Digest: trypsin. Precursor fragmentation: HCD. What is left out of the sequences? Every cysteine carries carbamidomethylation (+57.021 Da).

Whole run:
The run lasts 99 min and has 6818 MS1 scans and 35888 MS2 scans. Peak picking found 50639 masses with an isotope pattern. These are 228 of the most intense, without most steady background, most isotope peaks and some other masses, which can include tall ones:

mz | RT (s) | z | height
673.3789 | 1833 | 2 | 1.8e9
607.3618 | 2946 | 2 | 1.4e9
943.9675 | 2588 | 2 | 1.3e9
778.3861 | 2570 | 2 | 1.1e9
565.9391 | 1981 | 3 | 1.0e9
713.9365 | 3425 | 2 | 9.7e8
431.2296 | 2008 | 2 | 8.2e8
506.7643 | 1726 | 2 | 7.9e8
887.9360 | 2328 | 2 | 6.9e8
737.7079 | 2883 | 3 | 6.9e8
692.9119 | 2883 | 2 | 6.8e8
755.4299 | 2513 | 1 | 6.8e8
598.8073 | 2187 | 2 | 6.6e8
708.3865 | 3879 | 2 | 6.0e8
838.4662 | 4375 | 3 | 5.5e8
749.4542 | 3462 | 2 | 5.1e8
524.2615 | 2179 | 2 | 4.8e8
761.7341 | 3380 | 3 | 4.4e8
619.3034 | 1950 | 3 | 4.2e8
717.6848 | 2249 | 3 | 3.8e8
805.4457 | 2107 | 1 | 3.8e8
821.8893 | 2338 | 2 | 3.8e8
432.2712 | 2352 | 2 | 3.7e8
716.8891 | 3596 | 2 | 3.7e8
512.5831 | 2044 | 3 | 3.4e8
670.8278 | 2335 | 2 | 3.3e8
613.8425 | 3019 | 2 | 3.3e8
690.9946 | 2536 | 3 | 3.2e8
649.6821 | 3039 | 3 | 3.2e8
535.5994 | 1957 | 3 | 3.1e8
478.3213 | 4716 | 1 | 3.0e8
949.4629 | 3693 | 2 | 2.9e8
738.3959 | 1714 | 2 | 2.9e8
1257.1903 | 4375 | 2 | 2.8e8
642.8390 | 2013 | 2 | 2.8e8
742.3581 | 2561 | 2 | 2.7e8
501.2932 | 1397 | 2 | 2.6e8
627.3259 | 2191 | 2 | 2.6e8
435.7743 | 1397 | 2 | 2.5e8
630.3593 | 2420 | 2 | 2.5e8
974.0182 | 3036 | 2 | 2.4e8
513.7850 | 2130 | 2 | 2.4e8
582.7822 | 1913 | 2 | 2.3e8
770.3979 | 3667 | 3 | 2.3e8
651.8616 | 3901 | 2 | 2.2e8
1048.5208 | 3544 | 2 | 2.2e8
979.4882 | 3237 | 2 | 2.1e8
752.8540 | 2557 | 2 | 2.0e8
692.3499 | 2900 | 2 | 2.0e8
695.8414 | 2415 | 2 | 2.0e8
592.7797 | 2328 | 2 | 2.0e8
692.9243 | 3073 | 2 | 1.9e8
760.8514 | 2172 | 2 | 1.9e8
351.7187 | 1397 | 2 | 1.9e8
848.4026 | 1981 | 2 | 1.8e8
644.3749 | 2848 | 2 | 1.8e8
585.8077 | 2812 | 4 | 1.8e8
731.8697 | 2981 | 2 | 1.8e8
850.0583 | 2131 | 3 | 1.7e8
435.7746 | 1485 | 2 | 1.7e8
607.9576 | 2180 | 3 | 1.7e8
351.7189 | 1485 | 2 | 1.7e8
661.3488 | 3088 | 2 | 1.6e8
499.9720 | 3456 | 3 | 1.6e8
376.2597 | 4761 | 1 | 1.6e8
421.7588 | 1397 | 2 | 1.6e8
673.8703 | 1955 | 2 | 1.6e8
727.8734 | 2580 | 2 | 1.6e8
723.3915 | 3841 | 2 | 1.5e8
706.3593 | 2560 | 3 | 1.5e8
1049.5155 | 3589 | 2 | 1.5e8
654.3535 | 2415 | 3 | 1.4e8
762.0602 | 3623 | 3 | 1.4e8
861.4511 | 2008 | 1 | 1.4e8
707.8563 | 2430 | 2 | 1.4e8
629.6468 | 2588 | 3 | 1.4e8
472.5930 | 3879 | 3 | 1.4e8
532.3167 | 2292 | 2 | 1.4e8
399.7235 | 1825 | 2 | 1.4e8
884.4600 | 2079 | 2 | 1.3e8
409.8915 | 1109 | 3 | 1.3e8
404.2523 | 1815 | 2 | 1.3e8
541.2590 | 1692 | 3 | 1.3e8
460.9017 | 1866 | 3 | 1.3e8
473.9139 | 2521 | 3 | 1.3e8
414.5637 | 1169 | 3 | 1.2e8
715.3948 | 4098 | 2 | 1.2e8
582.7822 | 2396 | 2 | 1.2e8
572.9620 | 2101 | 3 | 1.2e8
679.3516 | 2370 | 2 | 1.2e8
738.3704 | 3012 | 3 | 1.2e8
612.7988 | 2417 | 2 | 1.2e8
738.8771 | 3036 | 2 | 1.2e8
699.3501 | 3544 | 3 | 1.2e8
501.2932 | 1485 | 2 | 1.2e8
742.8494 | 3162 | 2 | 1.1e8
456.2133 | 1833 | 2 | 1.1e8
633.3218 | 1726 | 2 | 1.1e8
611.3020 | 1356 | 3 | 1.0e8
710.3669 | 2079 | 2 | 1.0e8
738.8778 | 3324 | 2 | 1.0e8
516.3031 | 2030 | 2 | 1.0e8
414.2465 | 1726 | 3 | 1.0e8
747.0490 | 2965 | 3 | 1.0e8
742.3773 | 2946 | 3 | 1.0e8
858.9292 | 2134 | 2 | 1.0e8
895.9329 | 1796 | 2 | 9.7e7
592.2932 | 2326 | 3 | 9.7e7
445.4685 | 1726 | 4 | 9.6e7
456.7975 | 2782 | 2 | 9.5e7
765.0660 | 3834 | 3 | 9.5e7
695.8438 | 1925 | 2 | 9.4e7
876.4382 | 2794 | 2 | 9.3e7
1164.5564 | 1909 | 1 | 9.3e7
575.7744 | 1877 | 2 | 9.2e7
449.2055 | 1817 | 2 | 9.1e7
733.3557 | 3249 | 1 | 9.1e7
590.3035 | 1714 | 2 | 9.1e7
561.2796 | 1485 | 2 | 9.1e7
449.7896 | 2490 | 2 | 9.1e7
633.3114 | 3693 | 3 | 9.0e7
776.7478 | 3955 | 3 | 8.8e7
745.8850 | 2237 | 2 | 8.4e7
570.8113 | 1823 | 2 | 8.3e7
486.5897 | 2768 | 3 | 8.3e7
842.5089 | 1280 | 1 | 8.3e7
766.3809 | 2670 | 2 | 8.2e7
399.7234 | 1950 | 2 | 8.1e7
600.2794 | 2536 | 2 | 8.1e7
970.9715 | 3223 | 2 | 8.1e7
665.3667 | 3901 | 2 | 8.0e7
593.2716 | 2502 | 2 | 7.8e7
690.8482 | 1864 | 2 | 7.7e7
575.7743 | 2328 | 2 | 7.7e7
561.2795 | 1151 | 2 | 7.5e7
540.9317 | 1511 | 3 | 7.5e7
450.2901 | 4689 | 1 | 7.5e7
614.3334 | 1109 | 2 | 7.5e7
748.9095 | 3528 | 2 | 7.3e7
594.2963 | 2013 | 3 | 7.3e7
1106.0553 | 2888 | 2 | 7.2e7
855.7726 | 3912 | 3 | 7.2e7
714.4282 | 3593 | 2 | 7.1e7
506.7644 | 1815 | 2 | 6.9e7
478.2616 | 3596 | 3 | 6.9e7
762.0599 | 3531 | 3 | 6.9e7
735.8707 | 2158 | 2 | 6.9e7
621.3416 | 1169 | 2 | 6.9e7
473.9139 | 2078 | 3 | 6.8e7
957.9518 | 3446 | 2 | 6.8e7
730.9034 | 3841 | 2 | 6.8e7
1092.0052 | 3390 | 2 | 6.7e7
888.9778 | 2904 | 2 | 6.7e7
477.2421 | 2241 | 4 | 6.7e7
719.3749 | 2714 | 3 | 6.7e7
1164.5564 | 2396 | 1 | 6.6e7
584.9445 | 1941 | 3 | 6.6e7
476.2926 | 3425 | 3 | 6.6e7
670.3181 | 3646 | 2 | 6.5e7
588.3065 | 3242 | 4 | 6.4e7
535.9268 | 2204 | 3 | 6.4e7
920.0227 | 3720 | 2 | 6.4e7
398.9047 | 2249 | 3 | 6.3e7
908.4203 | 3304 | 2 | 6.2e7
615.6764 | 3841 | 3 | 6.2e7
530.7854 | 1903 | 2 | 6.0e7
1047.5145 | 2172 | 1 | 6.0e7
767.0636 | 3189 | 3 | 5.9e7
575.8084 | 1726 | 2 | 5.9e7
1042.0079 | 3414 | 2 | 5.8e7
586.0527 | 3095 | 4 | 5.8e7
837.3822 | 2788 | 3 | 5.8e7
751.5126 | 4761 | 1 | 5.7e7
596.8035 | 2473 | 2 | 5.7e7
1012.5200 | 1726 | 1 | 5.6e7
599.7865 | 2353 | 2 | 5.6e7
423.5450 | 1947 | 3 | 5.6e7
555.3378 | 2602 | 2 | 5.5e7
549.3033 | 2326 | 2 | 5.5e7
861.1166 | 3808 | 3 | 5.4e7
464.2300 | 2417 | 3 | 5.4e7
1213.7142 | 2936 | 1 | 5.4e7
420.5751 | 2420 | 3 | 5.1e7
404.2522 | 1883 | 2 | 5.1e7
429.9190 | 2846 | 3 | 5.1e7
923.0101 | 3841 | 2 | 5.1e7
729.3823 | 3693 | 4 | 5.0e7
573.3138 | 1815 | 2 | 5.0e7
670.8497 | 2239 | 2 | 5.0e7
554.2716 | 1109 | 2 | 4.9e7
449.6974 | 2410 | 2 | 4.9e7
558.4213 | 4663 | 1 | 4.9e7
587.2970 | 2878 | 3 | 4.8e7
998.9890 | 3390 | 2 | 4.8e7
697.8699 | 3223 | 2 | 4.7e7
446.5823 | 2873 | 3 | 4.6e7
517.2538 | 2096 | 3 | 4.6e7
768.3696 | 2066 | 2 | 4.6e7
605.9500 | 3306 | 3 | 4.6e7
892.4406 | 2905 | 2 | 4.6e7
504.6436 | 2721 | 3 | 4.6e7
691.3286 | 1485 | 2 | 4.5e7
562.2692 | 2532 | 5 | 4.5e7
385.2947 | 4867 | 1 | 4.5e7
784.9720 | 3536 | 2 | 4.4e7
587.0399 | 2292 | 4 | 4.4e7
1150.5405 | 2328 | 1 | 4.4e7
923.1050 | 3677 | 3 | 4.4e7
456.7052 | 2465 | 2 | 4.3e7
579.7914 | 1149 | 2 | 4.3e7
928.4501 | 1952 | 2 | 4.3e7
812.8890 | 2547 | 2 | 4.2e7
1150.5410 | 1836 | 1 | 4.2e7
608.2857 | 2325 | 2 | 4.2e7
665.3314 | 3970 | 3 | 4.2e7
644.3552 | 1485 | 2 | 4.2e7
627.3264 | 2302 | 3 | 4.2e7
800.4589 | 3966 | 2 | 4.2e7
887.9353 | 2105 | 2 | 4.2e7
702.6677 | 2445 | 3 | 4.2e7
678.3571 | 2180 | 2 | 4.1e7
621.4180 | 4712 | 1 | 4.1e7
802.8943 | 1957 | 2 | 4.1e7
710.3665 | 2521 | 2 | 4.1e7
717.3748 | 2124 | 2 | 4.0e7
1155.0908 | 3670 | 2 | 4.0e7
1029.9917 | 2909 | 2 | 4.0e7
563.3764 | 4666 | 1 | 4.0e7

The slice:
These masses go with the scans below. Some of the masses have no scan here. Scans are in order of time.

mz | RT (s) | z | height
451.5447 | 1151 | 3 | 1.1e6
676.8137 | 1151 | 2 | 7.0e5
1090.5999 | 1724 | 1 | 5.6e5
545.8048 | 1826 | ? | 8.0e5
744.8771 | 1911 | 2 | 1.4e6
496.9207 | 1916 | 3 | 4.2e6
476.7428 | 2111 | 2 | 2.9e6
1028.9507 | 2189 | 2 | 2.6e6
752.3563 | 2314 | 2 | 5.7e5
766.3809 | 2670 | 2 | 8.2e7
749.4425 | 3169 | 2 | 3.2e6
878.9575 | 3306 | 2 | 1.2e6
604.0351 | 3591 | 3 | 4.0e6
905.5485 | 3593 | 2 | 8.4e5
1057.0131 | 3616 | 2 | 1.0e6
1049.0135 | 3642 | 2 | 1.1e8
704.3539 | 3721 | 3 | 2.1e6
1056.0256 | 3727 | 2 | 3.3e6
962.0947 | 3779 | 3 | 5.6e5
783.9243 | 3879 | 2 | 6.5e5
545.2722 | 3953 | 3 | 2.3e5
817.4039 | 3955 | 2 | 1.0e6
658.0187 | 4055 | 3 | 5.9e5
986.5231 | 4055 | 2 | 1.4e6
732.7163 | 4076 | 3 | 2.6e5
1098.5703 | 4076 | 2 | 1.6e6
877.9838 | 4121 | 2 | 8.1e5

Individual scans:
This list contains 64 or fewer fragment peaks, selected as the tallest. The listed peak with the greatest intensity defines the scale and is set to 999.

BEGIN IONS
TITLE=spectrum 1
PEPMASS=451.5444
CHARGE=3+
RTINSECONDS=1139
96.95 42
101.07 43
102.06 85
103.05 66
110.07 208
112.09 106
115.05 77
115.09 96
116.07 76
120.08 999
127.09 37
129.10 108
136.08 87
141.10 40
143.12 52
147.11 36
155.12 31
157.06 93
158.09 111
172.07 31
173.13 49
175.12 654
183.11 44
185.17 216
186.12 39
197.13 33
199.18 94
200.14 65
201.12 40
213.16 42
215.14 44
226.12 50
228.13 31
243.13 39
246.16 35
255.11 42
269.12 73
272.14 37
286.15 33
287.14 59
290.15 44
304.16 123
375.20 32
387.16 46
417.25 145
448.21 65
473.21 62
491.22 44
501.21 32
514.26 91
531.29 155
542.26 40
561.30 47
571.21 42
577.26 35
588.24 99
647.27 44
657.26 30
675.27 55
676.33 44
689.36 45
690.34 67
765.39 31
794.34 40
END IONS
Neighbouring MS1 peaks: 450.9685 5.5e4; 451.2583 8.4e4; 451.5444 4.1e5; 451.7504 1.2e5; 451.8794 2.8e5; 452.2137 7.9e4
Ions assigned: 102.06 = E immonium, 112.09 = R-NH3 immonium, 120.08 = F immonium, 158.09 = y1-NH3, 175.12 = y1, 200.14 = int NL-CO, 215.14 = int LE-CO, 228.13 = int NL, 243.13 = int LE, 272.14 = int DR, 286.15 = y2-H2O, 287.14 = y2-NH3, 304.16 = y2, 375.20 = int FNL, 387.16 = int DRN(+0.98), 417.25 = y3, 473.21 = b4, 501.21 = int NDRN(+0.98), 514.26 = y4-NH3, 531.29 = y4, 571.21 = b5-NH3, 588.24 = b5, 647.27 = a6, 657.26 = b6-H2O, 675.27 = b6, 765.39 = y6
Hits:
#1 SNDRN(+0.98)SFNLER 0.95

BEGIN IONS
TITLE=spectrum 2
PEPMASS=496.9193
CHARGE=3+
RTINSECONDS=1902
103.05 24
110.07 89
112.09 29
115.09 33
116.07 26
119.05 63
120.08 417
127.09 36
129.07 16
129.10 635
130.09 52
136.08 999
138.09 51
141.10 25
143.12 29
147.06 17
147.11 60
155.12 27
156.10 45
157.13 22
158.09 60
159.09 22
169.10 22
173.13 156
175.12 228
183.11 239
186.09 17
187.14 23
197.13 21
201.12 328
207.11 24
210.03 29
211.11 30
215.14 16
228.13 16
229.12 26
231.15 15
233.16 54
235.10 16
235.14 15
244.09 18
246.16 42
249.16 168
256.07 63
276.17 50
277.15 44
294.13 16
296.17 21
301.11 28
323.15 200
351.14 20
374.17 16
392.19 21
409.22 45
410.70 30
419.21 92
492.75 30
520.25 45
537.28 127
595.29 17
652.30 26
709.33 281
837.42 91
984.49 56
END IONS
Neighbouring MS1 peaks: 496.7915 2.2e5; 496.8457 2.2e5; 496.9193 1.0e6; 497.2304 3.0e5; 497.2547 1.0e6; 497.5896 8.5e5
Ions assigned: 112.09 = R-NH3 immonium, 120.08 = F immonium, 136.08 = Y immonium, 158.09 = y1-NH3, 175.12 = y1, 201.12 = a2, 211.11 = b2-H2O, 229.12 = b2, 244.09 = int DQ, 246.16 = y2, 249.16 = int YL-CO, 276.17 = int FK, 277.15 = int YL, 301.11 = int GDQ, 374.17 = b3-H2O, 392.19 = y3-NH3, 409.22 = y3, 410.70 = y7-NH3^2, 419.21 = y7^2, 492.75 = y8^2, 520.25 = y4-NH3, 537.28 = y4, 652.30 = y5, 709.33 = y6, 837.42 = y7, 984.49 = y8
Hits:
#1 EVYLFKGDQYAR 0.99

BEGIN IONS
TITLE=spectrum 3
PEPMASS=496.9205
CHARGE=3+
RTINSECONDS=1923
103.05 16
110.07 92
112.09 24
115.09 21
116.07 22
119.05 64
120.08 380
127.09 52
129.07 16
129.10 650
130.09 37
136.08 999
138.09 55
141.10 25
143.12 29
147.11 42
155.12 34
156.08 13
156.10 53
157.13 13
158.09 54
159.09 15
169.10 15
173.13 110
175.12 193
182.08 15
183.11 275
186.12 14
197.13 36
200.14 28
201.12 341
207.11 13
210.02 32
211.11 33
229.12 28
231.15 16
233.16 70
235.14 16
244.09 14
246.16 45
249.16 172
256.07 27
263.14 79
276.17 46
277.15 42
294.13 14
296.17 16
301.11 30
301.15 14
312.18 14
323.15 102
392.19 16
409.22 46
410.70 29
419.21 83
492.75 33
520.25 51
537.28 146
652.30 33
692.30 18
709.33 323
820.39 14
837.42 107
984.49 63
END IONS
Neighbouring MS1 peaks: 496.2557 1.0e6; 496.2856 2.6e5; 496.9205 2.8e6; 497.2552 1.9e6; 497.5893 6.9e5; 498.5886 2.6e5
The same precursor as scan 2 and at about the same time. Shared peaks include scan 2's y3, y4, y5, y6, y7, y7^2, y8 and y8^2.
Ions assigned: 112.09 = R-NH3 immonium, 120.08 = F immonium, 136.08 = Y immonium, 158.09 = y1-NH3, 175.12 = y1, 186.12 = int KG, 201.12 = a2, 211.11 = b2-H2O, 229.12 = b2, 235.14 = int VY-CO, 244.09 = int DQ, 246.16 = y2, 249.16 = int YL-CO, 263.14 = int VY, 276.17 = int FK, 277.15 = int YL, 301.11 = int GDQ, 301.15 = int KGD, 392.19 = y3-NH3, 409.22 = y3, 410.70 = y7-NH3^2, 419.21 = y7^2, 492.75 = y8^2, 520.25 = y4-NH3, 537.28 = y4, 652.30 = y5, 692.30 = y6-NH3, 709.33 = y6, 820.39 = y7-NH3, 837.42 = y7, 984.49 = y8
Hits:
#1 EVYLFKGDQYAR 0.99

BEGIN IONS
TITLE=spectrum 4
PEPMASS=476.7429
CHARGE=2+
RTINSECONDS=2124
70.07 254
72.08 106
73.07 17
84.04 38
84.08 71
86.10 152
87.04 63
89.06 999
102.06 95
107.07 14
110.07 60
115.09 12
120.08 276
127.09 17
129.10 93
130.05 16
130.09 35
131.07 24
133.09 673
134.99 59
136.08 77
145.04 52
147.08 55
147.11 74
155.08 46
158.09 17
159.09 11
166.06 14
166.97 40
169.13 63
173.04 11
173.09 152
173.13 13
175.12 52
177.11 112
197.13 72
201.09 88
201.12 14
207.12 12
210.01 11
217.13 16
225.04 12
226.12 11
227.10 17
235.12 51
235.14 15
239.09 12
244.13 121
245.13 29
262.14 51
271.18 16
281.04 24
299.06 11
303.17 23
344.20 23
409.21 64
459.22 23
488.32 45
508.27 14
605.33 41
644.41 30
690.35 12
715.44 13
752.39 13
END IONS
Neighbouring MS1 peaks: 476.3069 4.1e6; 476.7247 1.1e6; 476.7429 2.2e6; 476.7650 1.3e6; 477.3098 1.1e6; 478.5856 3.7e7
Ions assigned: 70.07 = P immonium, 72.08 = V immonium, 84.04 = E-H2O immonium, 84.08 = K-NH3 immonium, 102.06 = E immonium, 120.08 = F immonium, 129.10 = y1-H2O, 130.09 = y1-NH3, 147.11 = y1, 173.09 = a2, 201.09 = b2, 244.13 = y2-H2O, 262.14 = y2, 303.17 = y5^2, 344.20 = int FPV, 409.21 = y3, 459.22 = int PVFD, 508.27 = y4, 605.33 = y5, 752.39 = y6
Hits:
#1 AEFPVFDK 0.99

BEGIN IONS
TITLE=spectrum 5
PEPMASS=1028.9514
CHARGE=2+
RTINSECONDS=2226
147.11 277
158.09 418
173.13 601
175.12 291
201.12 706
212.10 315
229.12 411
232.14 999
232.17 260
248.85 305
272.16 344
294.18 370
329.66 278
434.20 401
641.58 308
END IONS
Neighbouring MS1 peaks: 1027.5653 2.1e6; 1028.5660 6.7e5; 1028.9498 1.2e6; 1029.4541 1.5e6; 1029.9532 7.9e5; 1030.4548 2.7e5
Ions assigned: 158.09 = y1-NH3, 173.13 = a2, 175.12 = y1, 201.12 = b2, 229.12 = int VE, 232.14 = y2, 272.16 = b3, 434.20 = y4
Hits:
#1 SLAEGESVEYQVESDSDGR 0.80
#2 something else 0.20

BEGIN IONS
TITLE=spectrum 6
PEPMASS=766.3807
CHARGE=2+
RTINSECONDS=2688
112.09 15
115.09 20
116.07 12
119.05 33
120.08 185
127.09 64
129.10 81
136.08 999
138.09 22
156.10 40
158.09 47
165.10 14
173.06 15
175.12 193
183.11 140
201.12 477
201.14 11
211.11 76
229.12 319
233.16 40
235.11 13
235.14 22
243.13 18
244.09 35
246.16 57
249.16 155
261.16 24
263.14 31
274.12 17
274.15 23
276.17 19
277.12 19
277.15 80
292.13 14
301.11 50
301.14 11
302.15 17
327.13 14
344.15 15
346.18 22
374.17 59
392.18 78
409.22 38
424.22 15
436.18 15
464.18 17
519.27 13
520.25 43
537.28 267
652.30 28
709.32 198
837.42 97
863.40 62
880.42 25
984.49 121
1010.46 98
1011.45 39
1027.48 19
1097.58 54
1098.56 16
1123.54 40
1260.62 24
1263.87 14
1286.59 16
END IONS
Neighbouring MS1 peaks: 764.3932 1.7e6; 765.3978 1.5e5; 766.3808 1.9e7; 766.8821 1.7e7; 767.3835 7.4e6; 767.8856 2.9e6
Against scan 3, the neutral mass is about 43.01 Da heavier. Shared peaks include scan 3's b2, y1, y2, y3, y4, y5 and y6. Shifted by that mass: that scan's y7 to 880.42, y8 to 1027.48.
Ions assigned: 112.09 = R-NH3 immonium, 120.08 = F immonium, 136.08 = Y immonium, 158.09 = y1-NH3, 173.06 = int GD, 175.12 = y1, 201.12 = a2, 211.11 = b2-H2O, 229.12 = b2, 233.16 = int LF-CO, 235.11 = int YA, 235.14 = int VY-CO, 244.09 = int DQ, 246.16 = y2, 249.16 = int YL-CO, 261.16 = int LF, 263.14 = int VY, 277.15 = int YL, 292.13 = int QY, 301.11 = int GDQ, 344.15 = int K(+43.01)GD, 374.17 = b3-H2O, 392.18 = b3, 409.22 = y3, 424.22 = int YLF, 464.18 = int GDQY, 519.27 = y4-H2O, 520.25 = y4-NH3, 537.28 = y4, 652.30 = y5, 709.32 = y6, 863.40 = y7-NH3, 880.42 = y7, 1010.46 = y8-NH3, 1027.48 = y8, 1123.54 = b9, 1286.59 = b10
Hits:
#1 EVYLFK(+43.01)GDQYAR 0.65
#2 something else 0.35

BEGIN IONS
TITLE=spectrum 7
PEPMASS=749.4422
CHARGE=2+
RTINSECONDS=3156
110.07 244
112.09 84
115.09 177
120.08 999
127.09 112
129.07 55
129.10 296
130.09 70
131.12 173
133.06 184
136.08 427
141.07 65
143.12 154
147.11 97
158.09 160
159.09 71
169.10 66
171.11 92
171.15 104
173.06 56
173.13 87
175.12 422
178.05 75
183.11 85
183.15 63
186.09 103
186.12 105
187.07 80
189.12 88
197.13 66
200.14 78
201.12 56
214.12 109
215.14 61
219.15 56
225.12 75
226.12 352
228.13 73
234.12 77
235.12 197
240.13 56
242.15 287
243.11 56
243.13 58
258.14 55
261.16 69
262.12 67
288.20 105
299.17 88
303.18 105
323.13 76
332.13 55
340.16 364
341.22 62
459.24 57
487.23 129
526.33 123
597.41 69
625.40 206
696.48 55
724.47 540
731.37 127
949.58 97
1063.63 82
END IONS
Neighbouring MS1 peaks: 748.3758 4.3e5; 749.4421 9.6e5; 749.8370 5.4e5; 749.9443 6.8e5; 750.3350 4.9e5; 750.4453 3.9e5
Ions assigned: 120.08 = F immonium, 169.10 = b2-NH3, 171.11 = y2-H2O, 186.12 = b2, 189.12 = y2, 299.17 = int GQL, 340.16 = int PQN, 341.22 = int QLV, 487.23 = int PQNF, 526.33 = b5, 597.41 = a6, 625.40 = b6, 696.48 = a7, 724.47 = b7, 949.58 = b9, 1063.63 = b10
Hits:
#1 KGQLVVVPQNFVVA 0.99

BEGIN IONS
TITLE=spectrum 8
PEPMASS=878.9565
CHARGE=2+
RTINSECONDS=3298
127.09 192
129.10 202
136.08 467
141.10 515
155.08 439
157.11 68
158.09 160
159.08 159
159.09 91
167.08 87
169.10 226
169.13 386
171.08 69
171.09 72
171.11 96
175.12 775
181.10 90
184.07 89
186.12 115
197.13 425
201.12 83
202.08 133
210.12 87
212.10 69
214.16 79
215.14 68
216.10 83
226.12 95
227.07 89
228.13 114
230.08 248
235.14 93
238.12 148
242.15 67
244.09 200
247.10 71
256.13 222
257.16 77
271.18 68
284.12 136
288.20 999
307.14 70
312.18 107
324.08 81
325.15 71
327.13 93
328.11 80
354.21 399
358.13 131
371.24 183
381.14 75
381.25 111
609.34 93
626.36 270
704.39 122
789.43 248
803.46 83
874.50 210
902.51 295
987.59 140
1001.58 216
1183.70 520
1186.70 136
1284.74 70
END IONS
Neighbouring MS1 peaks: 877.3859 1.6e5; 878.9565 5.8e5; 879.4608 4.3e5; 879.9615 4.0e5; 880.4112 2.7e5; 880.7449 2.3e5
Ions assigned: 157.11 = y1-H2O, 158.09 = y1-NH3, 175.12 = y1, 202.08 = a2, 230.08 = b2, 271.18 = y2-NH3, 288.20 = y2, 358.13 = b3, 381.25 = int PVIA, 704.39 = y6, 803.46 = y7, 874.50 = y8, 987.59 = y9, 1183.70 = y11, 1284.74 = y12
Hits:
#1 NDQDTPVIAVSLTDIR 0.99

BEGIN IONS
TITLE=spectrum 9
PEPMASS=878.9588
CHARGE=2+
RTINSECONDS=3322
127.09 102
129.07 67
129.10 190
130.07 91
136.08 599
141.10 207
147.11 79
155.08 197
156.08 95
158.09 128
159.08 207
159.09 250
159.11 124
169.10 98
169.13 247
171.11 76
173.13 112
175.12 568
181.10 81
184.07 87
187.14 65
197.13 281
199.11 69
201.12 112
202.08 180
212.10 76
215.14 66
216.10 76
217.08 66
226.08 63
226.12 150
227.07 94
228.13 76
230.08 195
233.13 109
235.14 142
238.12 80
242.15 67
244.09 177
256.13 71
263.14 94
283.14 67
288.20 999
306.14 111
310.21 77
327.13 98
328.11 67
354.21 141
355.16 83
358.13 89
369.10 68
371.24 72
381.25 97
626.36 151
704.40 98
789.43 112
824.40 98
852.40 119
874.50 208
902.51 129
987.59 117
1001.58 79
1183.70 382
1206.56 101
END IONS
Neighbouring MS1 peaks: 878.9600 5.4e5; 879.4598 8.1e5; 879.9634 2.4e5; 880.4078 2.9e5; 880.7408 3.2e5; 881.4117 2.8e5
The same precursor as scan 8 and at about the same time. The peaks in common include scan 8's b2, b3, y1, y2, y6, y8, y9 and y11.
Ions assigned: 158.09 = y1-NH3, 175.12 = y1, 202.08 = a2, 230.08 = b2, 288.20 = y2, 310.21 = int PVI, 358.13 = b3, 381.25 = int PVIA, 704.40 = y6, 874.50 = y8, 987.59 = y9, 1183.70 = y11
Hits:
#1 NDQDTPVIAVSLTDIR 0.99

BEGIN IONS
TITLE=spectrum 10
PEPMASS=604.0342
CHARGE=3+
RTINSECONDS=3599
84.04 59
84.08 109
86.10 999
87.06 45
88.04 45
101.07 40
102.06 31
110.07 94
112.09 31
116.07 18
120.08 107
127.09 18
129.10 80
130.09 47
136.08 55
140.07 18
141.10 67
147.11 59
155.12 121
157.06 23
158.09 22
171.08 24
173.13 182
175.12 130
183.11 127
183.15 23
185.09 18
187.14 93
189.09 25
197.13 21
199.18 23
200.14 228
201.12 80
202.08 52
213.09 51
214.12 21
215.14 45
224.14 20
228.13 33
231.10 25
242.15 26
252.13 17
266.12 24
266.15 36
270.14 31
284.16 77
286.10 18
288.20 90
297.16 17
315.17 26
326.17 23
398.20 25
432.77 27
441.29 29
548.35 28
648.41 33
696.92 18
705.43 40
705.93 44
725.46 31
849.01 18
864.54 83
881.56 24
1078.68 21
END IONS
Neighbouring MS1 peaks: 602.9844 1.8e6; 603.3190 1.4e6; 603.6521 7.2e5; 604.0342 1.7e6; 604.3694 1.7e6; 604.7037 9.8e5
Ions assigned: 86.10 = L/I immonium, 87.06 = N immonium, 112.09 = R-NH3 immonium, 158.09 = y1-NH3, 171.08 = int ST-H2O, 173.13 = a2, 175.12 = y1, 183.11 = b2-H2O, 187.14 = int LT-CO, 189.09 = int ST, 197.13 = int LT-H2O, 200.14 = int NL-CO, 201.12 = b2, 202.08 = int NS, 214.12 = int VN, 215.14 = int LT, 228.13 = int NL, 284.16 = b3-H2O, 288.20 = y2, 297.16 = int TVN-H2O, 315.17 = int TVN, 432.77 = y7-NH3^2, 441.29 = y7^2, 548.35 = y9^2, 648.41 = y11^2, 696.92 = y12-NH3^2, 705.43 = y12^2, 705.93 = y12^2 M+1, 849.01 = y15^2, 864.54 = y7-NH3, 881.56 = y7, 1078.68 = y9-NH3
Hits:
#1 ISTVNSLTLPILRNLR 0.99

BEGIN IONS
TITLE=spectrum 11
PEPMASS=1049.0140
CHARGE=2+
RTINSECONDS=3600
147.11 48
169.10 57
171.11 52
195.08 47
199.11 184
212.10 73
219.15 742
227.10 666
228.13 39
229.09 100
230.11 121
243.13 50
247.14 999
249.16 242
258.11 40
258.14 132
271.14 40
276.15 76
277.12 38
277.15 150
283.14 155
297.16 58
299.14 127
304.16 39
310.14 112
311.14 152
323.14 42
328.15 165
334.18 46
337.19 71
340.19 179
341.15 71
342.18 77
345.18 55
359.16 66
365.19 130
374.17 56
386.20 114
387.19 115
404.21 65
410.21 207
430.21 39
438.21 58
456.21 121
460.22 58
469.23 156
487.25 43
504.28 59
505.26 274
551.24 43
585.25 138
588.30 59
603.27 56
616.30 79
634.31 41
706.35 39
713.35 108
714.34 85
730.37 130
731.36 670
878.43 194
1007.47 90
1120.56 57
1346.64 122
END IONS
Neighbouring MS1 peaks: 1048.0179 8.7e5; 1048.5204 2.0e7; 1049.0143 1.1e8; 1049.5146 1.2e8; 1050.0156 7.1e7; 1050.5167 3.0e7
Ions assigned: 147.11 = y1, 171.11 = int LG, 199.11 = int PE-CO, 212.10 = int NP, 219.15 = a2, 227.10 = int PE, 228.13 = int LGG, 229.09 = int GGN, 230.11 = int TQ, 243.13 = int EI, 247.14 = b2, 249.16 = int YL-CO, 258.11 = int QE, 258.14 = y2-H2O, 276.15 = y2, 277.12 = int EF, 277.15 = int YL, 283.14 = int FY-CO, 310.14 = int PET-H2O, 311.14 = int FY, 323.14 = int NPE-H2O, 328.15 = int PET, 334.18 = int YLG, 340.19 = int PEI, 341.15 = int NPE, 342.18 = int LGGN, 359.16 = int ETQ, 374.17 = int EFP, 386.20 = y3-H2O, 387.19 = y3-NH3, 404.21 = y3, 410.21 = b3, 456.21 = int PETQ, 469.23 = int PEIE, 487.25 = y4-H2O, 505.26 = y4, 585.25 = int PETQE, 616.30 = y5-H2O, 634.31 = y5, 713.35 = y6-H2O, 731.36 = y6, 878.43 = y7, 1007.47 = y8, 1120.56 = y9, 1346.64 = y11
Hits:
#1 VFYLGGNPEIEFPETQEK 0.99

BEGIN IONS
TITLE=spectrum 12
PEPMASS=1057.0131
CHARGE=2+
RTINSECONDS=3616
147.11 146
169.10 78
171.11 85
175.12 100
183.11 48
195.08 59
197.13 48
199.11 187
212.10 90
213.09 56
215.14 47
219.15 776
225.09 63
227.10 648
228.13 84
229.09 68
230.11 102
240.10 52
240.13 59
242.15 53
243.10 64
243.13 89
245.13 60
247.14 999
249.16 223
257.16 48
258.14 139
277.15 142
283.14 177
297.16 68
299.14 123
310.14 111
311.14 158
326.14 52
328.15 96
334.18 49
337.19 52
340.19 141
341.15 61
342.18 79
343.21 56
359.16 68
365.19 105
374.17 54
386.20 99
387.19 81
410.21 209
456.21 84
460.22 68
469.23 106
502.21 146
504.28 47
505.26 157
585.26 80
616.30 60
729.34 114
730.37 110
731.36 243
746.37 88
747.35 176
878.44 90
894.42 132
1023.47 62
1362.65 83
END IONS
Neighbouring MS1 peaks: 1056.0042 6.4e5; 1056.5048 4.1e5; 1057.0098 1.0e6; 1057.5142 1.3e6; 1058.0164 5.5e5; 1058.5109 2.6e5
Ions assigned: 147.11 = y1, 219.15 = a2, 228.13 = int LGG, 229.09 = int GGN, 247.14 = b2, 258.14 = y2-H2O, 334.18 = int YLG, 340.19 = int PEI, 341.15 = int NPE, 342.18 = int LGGN, 359.16 = int ETQ, 386.20 = y3-H2O, 387.19 = y3-NH3, 410.21 = b3, 469.23 = int PEIE, 505.26 = y4, 616.30 = y5-H2O, 729.34 = y6-H2O, 747.35 = y6, 894.42 = y7, 1023.47 = y8, 1362.65 = y11
Hits:
#1 VFYLGGNPEIEFP(+15.99)ETQEK 0.40
#2 something else 0.60

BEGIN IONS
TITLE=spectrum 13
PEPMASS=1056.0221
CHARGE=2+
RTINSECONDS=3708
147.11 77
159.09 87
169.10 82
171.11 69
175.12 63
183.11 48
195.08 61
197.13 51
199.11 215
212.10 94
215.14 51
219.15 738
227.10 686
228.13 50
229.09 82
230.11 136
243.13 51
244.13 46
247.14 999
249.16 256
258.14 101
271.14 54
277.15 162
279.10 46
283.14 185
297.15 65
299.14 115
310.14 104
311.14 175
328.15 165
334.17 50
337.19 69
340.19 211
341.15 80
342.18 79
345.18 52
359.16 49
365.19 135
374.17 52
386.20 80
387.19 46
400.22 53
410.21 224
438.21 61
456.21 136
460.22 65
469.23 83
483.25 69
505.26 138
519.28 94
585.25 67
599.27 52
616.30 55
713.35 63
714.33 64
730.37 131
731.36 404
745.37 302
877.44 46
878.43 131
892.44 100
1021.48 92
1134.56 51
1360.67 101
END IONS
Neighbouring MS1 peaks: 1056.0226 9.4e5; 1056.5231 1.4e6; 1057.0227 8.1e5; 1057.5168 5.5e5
Relative to scan 11, the neutral mass is about 14.02 Da heavier. The peaks in common include that scan's b2, b3, y1, y4, y6 and y7. Shifted by that mass: that scan's y8 to 1021.48, y9 to 1134.56, y11 to 1360.67.
Ions assigned: 147.11 = y1, 219.15 = a2, 228.13 = int LGG, 229.09 = int GGN, 247.14 = b2, 258.14 = y2-H2O, 310.14 = int PET-H2O, 328.15 = int PET, 334.17 = int YLG, 340.19 = int PEI, 341.15 = int NPE, 342.18 = int LGGN, 359.16 = int ETQ, 374.17 = int FPE, 386.20 = y3-H2O, 387.19 = y3-NH3, 410.21 = b3, 456.21 = int PETQ, 483.25 = int PEIE(+14.02), 505.26 = y4, 585.25 = int PETQE, 616.30 = y5-H2O, 713.35 = y6-H2O, 714.33 = y6-NH3, 731.36 = y6, 878.43 = y7, 1021.48 = y8, 1134.56 = y9, 1360.67 = y11
Hits:
#1 VFYLGGNPEIE(+14.02)FPETQEK 0.90

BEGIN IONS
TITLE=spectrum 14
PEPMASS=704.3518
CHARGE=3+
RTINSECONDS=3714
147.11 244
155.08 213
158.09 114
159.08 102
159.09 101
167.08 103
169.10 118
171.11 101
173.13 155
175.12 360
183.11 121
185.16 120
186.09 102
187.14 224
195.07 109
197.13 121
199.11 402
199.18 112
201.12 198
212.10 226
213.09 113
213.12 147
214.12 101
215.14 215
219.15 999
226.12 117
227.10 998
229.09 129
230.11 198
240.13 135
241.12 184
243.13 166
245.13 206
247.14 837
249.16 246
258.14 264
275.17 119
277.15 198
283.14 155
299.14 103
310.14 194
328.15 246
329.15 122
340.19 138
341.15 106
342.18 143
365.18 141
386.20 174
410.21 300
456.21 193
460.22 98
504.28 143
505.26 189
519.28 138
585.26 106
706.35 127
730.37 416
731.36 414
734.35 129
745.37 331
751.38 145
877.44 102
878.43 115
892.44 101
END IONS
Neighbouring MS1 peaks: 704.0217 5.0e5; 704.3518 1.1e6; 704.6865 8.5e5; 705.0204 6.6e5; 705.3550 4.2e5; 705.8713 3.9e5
Ions assigned: 147.11 = y1, 219.15 = a2, 229.09 = int GGN, 247.14 = b2, 258.14 = y2-H2O, 310.14 = int PET-H2O, 328.15 = int PET, 342.18 = int LGGN, 386.20 = y3-H2O, 410.21 = b3, 456.21 = int PETQ, 505.26 = y4, 731.36 = y6, 734.35 = b7-NH3, 751.38 = b7, 878.43 = y7
Hits:
#1 VFYLGGNPE(+14.02)IEFPETQEK 0.15
#2 VFYLGGNPEIE(+14.02)FPETQEK 0.15
#3 something else 0.70
Too few site-determining ions to place the modification firmly.

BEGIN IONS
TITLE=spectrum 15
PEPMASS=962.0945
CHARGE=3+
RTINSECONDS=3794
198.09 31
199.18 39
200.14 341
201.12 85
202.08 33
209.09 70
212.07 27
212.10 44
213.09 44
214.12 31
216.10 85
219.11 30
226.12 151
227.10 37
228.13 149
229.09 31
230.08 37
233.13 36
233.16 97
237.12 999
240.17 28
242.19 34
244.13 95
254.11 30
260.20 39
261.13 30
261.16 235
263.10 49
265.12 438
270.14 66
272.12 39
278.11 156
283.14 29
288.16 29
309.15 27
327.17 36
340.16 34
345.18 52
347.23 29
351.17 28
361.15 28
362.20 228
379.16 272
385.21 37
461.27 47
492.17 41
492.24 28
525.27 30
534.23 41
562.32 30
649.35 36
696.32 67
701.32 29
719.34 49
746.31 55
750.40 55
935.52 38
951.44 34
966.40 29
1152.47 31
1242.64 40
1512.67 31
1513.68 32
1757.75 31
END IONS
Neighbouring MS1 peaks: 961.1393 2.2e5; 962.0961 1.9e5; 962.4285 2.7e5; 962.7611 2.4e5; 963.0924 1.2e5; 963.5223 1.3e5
Ions assigned: 198.09 = int TN-H2O, 200.14 = int NI-CO, 201.12 = int TV, 202.08 = int DN-CO, 213.09 = int DP, 216.10 = int TN, 228.13 = int NI, 230.08 = int DN, 237.12 = a2, 244.13 = y2-NH3, 261.16 = y2, 263.10 = int FD, 265.12 = b2, 270.14 = int STV-H2O, 278.11 = int YN, 288.16 = int STV, 345.18 = y3-NH3, 351.17 = a3, 361.15 = b3-H2O, 362.20 = y3, 379.16 = b3, 461.27 = y4, 492.17 = int FDND, 492.24 = b4, 534.23 = int DFRD, 562.32 = y5, 649.35 = y6, 746.31 = int PDFRDD, 750.40 = y7, 951.44 = y16^2
Hits:
#1 TYNIFDNDPDFRDDYGWTSTVTNK 0.90

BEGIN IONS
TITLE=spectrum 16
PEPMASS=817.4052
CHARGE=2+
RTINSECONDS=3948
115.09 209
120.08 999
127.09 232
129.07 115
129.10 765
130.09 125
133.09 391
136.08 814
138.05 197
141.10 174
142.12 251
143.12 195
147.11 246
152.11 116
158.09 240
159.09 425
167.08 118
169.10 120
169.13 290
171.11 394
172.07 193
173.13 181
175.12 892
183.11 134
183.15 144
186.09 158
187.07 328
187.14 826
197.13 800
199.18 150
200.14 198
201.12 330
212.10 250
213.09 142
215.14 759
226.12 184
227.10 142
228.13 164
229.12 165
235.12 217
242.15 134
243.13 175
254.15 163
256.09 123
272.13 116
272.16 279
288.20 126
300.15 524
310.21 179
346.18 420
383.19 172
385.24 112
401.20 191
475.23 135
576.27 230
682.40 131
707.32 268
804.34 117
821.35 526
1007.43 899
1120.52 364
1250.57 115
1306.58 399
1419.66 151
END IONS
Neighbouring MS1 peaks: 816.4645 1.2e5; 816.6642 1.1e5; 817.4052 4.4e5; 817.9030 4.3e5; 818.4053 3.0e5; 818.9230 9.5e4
Ions assigned: 143.12 = int LG-CO, 158.09 = y1-NH3, 159.09 = W immonium, 171.11 = int LG, 172.07 = int GN, 175.12 = y1, 187.07 = int GE, 187.14 = a2, 197.13 = b2-H2O, 215.14 = b2, 243.13 = int EI, 254.15 = int TLG-H2O, 272.13 = y2-NH3, 272.16 = int TLG, 300.15 = int LGE, 310.21 = b3-H2O, 346.18 = y3, 385.24 = b4, 401.20 = int TLGE, 475.23 = y4, 576.27 = y5, 707.32 = y6, 804.34 = y7-NH3, 821.35 = y7, 1007.43 = y8, 1120.52 = y9, 1306.58 = y11, 1419.66 = y12
Hits:
#1 LTLGEIWNMTEGNR 0.99

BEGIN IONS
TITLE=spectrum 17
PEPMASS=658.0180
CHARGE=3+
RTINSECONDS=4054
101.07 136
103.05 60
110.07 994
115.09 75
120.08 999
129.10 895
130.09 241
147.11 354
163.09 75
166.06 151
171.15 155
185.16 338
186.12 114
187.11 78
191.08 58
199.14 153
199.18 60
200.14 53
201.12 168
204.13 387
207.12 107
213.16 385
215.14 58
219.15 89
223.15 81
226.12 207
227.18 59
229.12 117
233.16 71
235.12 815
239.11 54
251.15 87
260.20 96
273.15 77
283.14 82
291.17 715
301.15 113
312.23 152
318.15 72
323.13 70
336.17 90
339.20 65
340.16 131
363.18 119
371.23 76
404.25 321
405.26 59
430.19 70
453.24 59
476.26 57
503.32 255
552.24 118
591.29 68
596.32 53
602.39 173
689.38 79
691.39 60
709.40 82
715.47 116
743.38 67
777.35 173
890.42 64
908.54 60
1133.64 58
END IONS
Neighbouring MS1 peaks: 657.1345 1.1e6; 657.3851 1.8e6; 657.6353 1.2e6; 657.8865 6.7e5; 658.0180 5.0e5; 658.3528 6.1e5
Ions assigned: 101.07 = Q immonium, 120.08 = F immonium, 129.10 = y1-H2O, 130.09 = y1-NH3, 147.11 = y1, 260.20 = y2, 323.13 = b3-NH3, 340.16 = b3, 371.23 = y3-H2O, 453.24 = b4, 689.38 = y6
Hits:
#1 NPQLQDLDIFVNSVEIK 0.90
Probable second peptide in the scan: AKPHTIFLPQHIDADLILVVLSGK (4+), giving 200.14 = b2, 204.13 = y2, 291.17 = y3, 404.25 = y4, 503.32 = y5, 602.39 = y6, 715.47 = y7, 908.54 = b8, 1133.64 = b10

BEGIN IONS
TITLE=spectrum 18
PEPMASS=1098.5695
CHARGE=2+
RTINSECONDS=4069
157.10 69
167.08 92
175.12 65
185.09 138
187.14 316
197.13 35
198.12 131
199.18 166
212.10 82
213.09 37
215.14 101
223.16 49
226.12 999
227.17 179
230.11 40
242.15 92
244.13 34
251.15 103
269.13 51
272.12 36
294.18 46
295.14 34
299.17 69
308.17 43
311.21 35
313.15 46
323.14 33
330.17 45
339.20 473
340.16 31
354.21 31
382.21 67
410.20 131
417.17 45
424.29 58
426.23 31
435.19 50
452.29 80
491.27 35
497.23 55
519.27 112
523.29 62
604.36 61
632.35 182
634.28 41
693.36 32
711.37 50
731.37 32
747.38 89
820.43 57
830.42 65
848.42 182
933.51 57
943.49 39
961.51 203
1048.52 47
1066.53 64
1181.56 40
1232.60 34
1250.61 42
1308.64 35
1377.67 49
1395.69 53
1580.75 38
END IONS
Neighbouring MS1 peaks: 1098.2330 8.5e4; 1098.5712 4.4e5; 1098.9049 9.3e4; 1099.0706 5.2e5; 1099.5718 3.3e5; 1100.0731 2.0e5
Ions assigned: 187.14 = a2, 197.13 = b2-H2O, 215.14 = b2, 269.13 = int PNG, 272.12 = int SPS, 295.14 = int SPQ-H2O, 308.17 = int GLH, 313.15 = int SPQ, 330.17 = b3, 339.20 = int PQL, 382.21 = int PNGL, 410.20 = int PSPQ, 426.23 = int SPQL, 435.19 = int PSYS, 452.29 = int PQLI, 519.27 = int PNGLH, 523.29 = int PSPQL, 632.35 = int PNGLHL, 693.36 = b7-H2O, 711.37 = b7, 820.43 = a8, 830.42 = b8-H2O, 848.42 = b8, 943.49 = b9-H2O, 961.51 = b9, 1308.64 = b12, 1377.67 = b13-H2O, 1395.69 = b13
Hits:
#1 TIDPNGLHLPSYSPSPQLIF 0.90

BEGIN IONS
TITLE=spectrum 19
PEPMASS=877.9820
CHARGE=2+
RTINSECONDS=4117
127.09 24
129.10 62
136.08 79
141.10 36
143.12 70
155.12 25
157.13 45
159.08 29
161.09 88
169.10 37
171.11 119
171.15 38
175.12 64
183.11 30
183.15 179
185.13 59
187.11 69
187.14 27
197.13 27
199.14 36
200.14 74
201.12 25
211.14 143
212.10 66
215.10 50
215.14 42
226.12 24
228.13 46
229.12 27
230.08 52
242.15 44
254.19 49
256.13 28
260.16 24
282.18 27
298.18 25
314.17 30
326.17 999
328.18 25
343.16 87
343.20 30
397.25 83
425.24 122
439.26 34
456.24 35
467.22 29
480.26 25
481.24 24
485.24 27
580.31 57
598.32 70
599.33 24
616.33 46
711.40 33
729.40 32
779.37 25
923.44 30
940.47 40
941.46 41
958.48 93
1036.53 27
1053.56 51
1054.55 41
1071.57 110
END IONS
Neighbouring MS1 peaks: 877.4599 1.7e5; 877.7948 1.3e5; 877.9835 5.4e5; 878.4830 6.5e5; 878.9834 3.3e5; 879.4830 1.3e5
Ions assigned: 157.13 = a2, 161.09 = y2, 185.13 = b2, 242.15 = b3, 260.16 = y3, 314.17 = int DVV, 326.17 = int DLP, 328.18 = int LDV, 343.16 = int IND, 343.20 = b4, 425.24 = int PLDV, 456.24 = y5-H2O, 598.32 = b7-H2O, 616.33 = b7, 711.40 = b8-H2O, 940.47 = b10-H2O, 941.46 = b10-NH3, 958.48 = b10, 1053.56 = b11-H2O, 1054.55 = b11-NH3, 1071.57 = b11
Hits:
#1 LAGTSSVINDLPLDVVAA 0.90

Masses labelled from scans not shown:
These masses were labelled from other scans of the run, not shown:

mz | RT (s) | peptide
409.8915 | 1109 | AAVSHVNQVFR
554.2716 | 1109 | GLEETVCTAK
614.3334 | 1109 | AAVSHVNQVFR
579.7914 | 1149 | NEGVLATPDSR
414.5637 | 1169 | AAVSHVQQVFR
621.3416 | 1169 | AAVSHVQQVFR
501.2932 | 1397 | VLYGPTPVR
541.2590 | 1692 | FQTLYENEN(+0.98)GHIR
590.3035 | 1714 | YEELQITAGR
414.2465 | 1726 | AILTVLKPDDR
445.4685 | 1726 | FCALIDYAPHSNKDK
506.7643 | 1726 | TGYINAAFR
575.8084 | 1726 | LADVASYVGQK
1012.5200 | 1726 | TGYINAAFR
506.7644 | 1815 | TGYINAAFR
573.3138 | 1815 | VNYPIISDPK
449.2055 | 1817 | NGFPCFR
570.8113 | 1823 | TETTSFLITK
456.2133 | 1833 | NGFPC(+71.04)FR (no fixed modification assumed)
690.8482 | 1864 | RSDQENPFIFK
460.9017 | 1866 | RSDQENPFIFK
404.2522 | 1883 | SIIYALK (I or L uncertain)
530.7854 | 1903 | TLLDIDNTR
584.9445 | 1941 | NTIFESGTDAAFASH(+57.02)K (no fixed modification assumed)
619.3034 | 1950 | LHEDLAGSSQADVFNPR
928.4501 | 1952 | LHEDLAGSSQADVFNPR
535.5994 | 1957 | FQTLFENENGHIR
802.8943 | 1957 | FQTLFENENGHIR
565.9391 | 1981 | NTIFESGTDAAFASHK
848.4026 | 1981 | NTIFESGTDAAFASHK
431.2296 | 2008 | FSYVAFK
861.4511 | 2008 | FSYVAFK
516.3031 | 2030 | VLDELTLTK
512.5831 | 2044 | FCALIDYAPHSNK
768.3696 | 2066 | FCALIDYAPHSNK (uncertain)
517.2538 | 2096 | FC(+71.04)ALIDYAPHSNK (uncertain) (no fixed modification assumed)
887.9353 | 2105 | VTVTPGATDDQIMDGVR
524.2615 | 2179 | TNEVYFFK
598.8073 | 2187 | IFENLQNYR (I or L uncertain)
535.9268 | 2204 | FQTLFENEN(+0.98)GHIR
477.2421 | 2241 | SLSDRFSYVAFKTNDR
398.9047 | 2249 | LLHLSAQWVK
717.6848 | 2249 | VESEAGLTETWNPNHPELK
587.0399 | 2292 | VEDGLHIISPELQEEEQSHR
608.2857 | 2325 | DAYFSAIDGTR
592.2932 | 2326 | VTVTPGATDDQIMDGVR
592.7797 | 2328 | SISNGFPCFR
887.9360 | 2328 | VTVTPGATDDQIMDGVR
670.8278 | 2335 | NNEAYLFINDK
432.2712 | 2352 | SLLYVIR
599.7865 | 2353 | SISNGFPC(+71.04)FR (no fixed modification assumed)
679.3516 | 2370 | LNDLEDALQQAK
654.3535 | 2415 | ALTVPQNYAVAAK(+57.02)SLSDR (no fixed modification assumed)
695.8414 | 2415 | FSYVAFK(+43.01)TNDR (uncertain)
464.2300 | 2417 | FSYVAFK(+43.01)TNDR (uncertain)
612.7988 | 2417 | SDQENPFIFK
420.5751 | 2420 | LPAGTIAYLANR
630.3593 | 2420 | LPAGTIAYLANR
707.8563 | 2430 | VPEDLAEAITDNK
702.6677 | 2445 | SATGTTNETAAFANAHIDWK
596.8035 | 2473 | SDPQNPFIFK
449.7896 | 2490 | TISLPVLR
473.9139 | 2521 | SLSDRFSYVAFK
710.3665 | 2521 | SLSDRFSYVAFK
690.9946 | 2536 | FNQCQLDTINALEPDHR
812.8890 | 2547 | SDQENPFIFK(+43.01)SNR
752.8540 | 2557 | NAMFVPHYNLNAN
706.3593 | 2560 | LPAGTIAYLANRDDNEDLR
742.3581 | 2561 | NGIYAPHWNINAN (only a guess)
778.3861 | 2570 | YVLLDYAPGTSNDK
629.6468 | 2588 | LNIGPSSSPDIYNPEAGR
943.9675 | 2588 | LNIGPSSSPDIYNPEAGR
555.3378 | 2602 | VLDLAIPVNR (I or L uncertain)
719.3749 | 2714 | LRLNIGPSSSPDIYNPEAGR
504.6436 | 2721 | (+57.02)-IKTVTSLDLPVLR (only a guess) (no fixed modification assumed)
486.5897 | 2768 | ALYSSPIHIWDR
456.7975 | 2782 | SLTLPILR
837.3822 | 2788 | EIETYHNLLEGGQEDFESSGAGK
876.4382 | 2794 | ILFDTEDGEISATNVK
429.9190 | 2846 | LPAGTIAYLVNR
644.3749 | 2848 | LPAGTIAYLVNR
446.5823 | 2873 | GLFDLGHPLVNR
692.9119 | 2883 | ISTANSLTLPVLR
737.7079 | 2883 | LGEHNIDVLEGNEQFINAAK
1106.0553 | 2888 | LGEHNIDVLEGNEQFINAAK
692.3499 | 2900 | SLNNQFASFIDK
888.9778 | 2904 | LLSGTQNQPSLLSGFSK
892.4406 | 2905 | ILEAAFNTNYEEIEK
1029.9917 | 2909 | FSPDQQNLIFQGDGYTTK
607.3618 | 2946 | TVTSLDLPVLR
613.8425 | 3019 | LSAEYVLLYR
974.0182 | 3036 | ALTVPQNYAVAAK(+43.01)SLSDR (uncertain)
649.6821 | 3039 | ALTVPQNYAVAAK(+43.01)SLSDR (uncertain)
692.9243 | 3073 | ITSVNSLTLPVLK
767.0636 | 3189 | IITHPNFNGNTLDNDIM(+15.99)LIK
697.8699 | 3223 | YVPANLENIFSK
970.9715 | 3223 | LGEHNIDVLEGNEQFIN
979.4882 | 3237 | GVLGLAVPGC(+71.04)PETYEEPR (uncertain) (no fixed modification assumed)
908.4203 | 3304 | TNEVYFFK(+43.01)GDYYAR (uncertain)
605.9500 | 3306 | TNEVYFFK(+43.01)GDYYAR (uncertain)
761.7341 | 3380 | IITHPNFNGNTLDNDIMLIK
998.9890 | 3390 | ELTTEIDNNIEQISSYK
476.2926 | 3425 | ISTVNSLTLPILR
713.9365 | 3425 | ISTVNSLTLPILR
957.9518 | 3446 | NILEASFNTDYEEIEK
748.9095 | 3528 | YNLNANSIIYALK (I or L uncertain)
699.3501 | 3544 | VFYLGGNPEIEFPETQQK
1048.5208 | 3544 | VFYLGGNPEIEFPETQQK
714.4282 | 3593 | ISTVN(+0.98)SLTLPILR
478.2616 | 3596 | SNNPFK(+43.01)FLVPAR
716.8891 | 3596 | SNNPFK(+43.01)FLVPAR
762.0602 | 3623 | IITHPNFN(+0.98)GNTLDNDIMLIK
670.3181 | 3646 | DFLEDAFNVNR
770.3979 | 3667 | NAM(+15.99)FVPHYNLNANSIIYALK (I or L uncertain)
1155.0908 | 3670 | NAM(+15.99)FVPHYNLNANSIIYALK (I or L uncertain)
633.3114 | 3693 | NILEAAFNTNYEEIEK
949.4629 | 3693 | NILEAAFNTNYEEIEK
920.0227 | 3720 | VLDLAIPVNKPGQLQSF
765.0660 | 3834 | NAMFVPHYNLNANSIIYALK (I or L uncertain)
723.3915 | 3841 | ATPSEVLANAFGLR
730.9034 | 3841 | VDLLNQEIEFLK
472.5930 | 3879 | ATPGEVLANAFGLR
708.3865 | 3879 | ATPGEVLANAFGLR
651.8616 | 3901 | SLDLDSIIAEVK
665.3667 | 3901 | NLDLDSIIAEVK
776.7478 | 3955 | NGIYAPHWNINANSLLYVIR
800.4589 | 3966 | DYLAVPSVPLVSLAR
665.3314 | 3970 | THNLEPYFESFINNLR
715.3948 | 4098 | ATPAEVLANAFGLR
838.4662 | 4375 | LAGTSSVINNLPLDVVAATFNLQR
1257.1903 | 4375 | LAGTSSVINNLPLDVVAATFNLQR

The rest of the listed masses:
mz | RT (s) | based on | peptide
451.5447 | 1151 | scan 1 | SNDRN(+0.98)SFNLER
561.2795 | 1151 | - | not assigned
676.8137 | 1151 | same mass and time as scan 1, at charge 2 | SNDRN(+0.98)SFNLER
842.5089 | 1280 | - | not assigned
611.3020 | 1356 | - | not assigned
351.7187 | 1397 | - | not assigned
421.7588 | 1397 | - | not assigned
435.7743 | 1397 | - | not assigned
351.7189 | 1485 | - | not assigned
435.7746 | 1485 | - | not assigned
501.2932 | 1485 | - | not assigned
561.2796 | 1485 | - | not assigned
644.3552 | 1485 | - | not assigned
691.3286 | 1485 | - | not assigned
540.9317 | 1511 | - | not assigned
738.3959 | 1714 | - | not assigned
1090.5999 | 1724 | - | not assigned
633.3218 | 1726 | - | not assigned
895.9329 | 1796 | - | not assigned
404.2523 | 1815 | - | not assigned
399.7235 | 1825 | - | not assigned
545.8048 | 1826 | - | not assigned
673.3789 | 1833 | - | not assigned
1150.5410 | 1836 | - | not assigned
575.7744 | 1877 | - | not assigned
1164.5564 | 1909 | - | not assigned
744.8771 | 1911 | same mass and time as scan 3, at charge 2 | EVYLFKGDQYAR
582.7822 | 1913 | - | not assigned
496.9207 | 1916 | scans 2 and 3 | EVYLFKGDQYAR
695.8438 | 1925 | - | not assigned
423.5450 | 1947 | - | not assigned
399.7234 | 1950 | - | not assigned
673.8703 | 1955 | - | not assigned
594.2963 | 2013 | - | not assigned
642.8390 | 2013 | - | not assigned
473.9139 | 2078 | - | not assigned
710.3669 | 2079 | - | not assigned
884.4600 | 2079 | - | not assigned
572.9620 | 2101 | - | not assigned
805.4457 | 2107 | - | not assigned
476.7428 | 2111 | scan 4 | AEFPVFDK
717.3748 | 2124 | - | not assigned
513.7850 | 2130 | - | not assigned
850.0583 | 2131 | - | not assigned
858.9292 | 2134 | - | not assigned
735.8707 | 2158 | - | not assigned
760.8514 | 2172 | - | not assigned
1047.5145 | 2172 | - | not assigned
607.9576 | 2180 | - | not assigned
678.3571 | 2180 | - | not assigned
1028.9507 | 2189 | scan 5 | SLAEGESVEYQVESDSDGR (uncertain)
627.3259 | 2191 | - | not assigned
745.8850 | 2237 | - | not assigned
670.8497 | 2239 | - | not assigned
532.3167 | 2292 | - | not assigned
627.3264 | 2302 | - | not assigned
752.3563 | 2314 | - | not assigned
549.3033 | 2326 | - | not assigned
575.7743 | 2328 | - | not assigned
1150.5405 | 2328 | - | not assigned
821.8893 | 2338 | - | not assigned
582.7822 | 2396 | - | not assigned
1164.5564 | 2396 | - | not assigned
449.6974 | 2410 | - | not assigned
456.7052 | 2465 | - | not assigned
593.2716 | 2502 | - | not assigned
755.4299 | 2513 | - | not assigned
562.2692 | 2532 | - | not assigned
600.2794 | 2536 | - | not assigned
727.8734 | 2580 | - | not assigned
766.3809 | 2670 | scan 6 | EVYLFK(+43.01)GDQYAR (uncertain)
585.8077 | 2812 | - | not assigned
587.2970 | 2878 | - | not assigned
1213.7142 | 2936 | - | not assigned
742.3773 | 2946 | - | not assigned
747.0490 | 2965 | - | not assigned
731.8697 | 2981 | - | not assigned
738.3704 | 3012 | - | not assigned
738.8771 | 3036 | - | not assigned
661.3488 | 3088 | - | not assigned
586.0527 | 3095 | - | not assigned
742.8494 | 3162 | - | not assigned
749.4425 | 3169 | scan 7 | KGQLVVVPQNFVVA
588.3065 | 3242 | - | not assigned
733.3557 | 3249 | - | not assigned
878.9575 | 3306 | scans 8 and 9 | NDQDTPVIAVSLTDIR
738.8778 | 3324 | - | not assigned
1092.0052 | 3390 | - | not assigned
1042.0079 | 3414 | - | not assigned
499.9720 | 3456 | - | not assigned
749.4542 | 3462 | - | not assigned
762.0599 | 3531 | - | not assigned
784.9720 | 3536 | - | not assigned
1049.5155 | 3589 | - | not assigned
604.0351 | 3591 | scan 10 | ISTVNSLTLPILRNLR
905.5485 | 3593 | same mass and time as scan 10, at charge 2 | ISTVNSLTLPILRNLR
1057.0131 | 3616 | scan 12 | VFYLGGNPEIEFP(+15.99)ETQEK (only a guess)
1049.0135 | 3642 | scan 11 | VFYLGGNPEIEFPETQEK
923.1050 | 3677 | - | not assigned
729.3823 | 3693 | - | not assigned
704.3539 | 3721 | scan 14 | VFYLGGNPE(+14.02)IEFPETQEK (only a guess)
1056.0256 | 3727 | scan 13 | VFYLGGNPEIE(+14.02)FPETQEK
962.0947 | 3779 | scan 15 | TYNIFDNDPDFRDDYGWTSTVTNK
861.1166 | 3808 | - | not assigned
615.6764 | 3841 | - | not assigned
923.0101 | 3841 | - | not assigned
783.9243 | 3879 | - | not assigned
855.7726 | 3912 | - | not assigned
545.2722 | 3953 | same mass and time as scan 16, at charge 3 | LTLGEIWNMTEGNR
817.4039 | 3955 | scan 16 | LTLGEIWNMTEGNR
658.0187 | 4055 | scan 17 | NPQLQDLDIFVNSVEIK
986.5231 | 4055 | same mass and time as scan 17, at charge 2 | NPQLQDLDIFVNSVEIK
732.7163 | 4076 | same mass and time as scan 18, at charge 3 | TIDPNGLHLPSYSPSPQLIF
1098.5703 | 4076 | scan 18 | TIDPNGLHLPSYSPSPQLIF
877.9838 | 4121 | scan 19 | LAGTSSVINDLPLDVVAA
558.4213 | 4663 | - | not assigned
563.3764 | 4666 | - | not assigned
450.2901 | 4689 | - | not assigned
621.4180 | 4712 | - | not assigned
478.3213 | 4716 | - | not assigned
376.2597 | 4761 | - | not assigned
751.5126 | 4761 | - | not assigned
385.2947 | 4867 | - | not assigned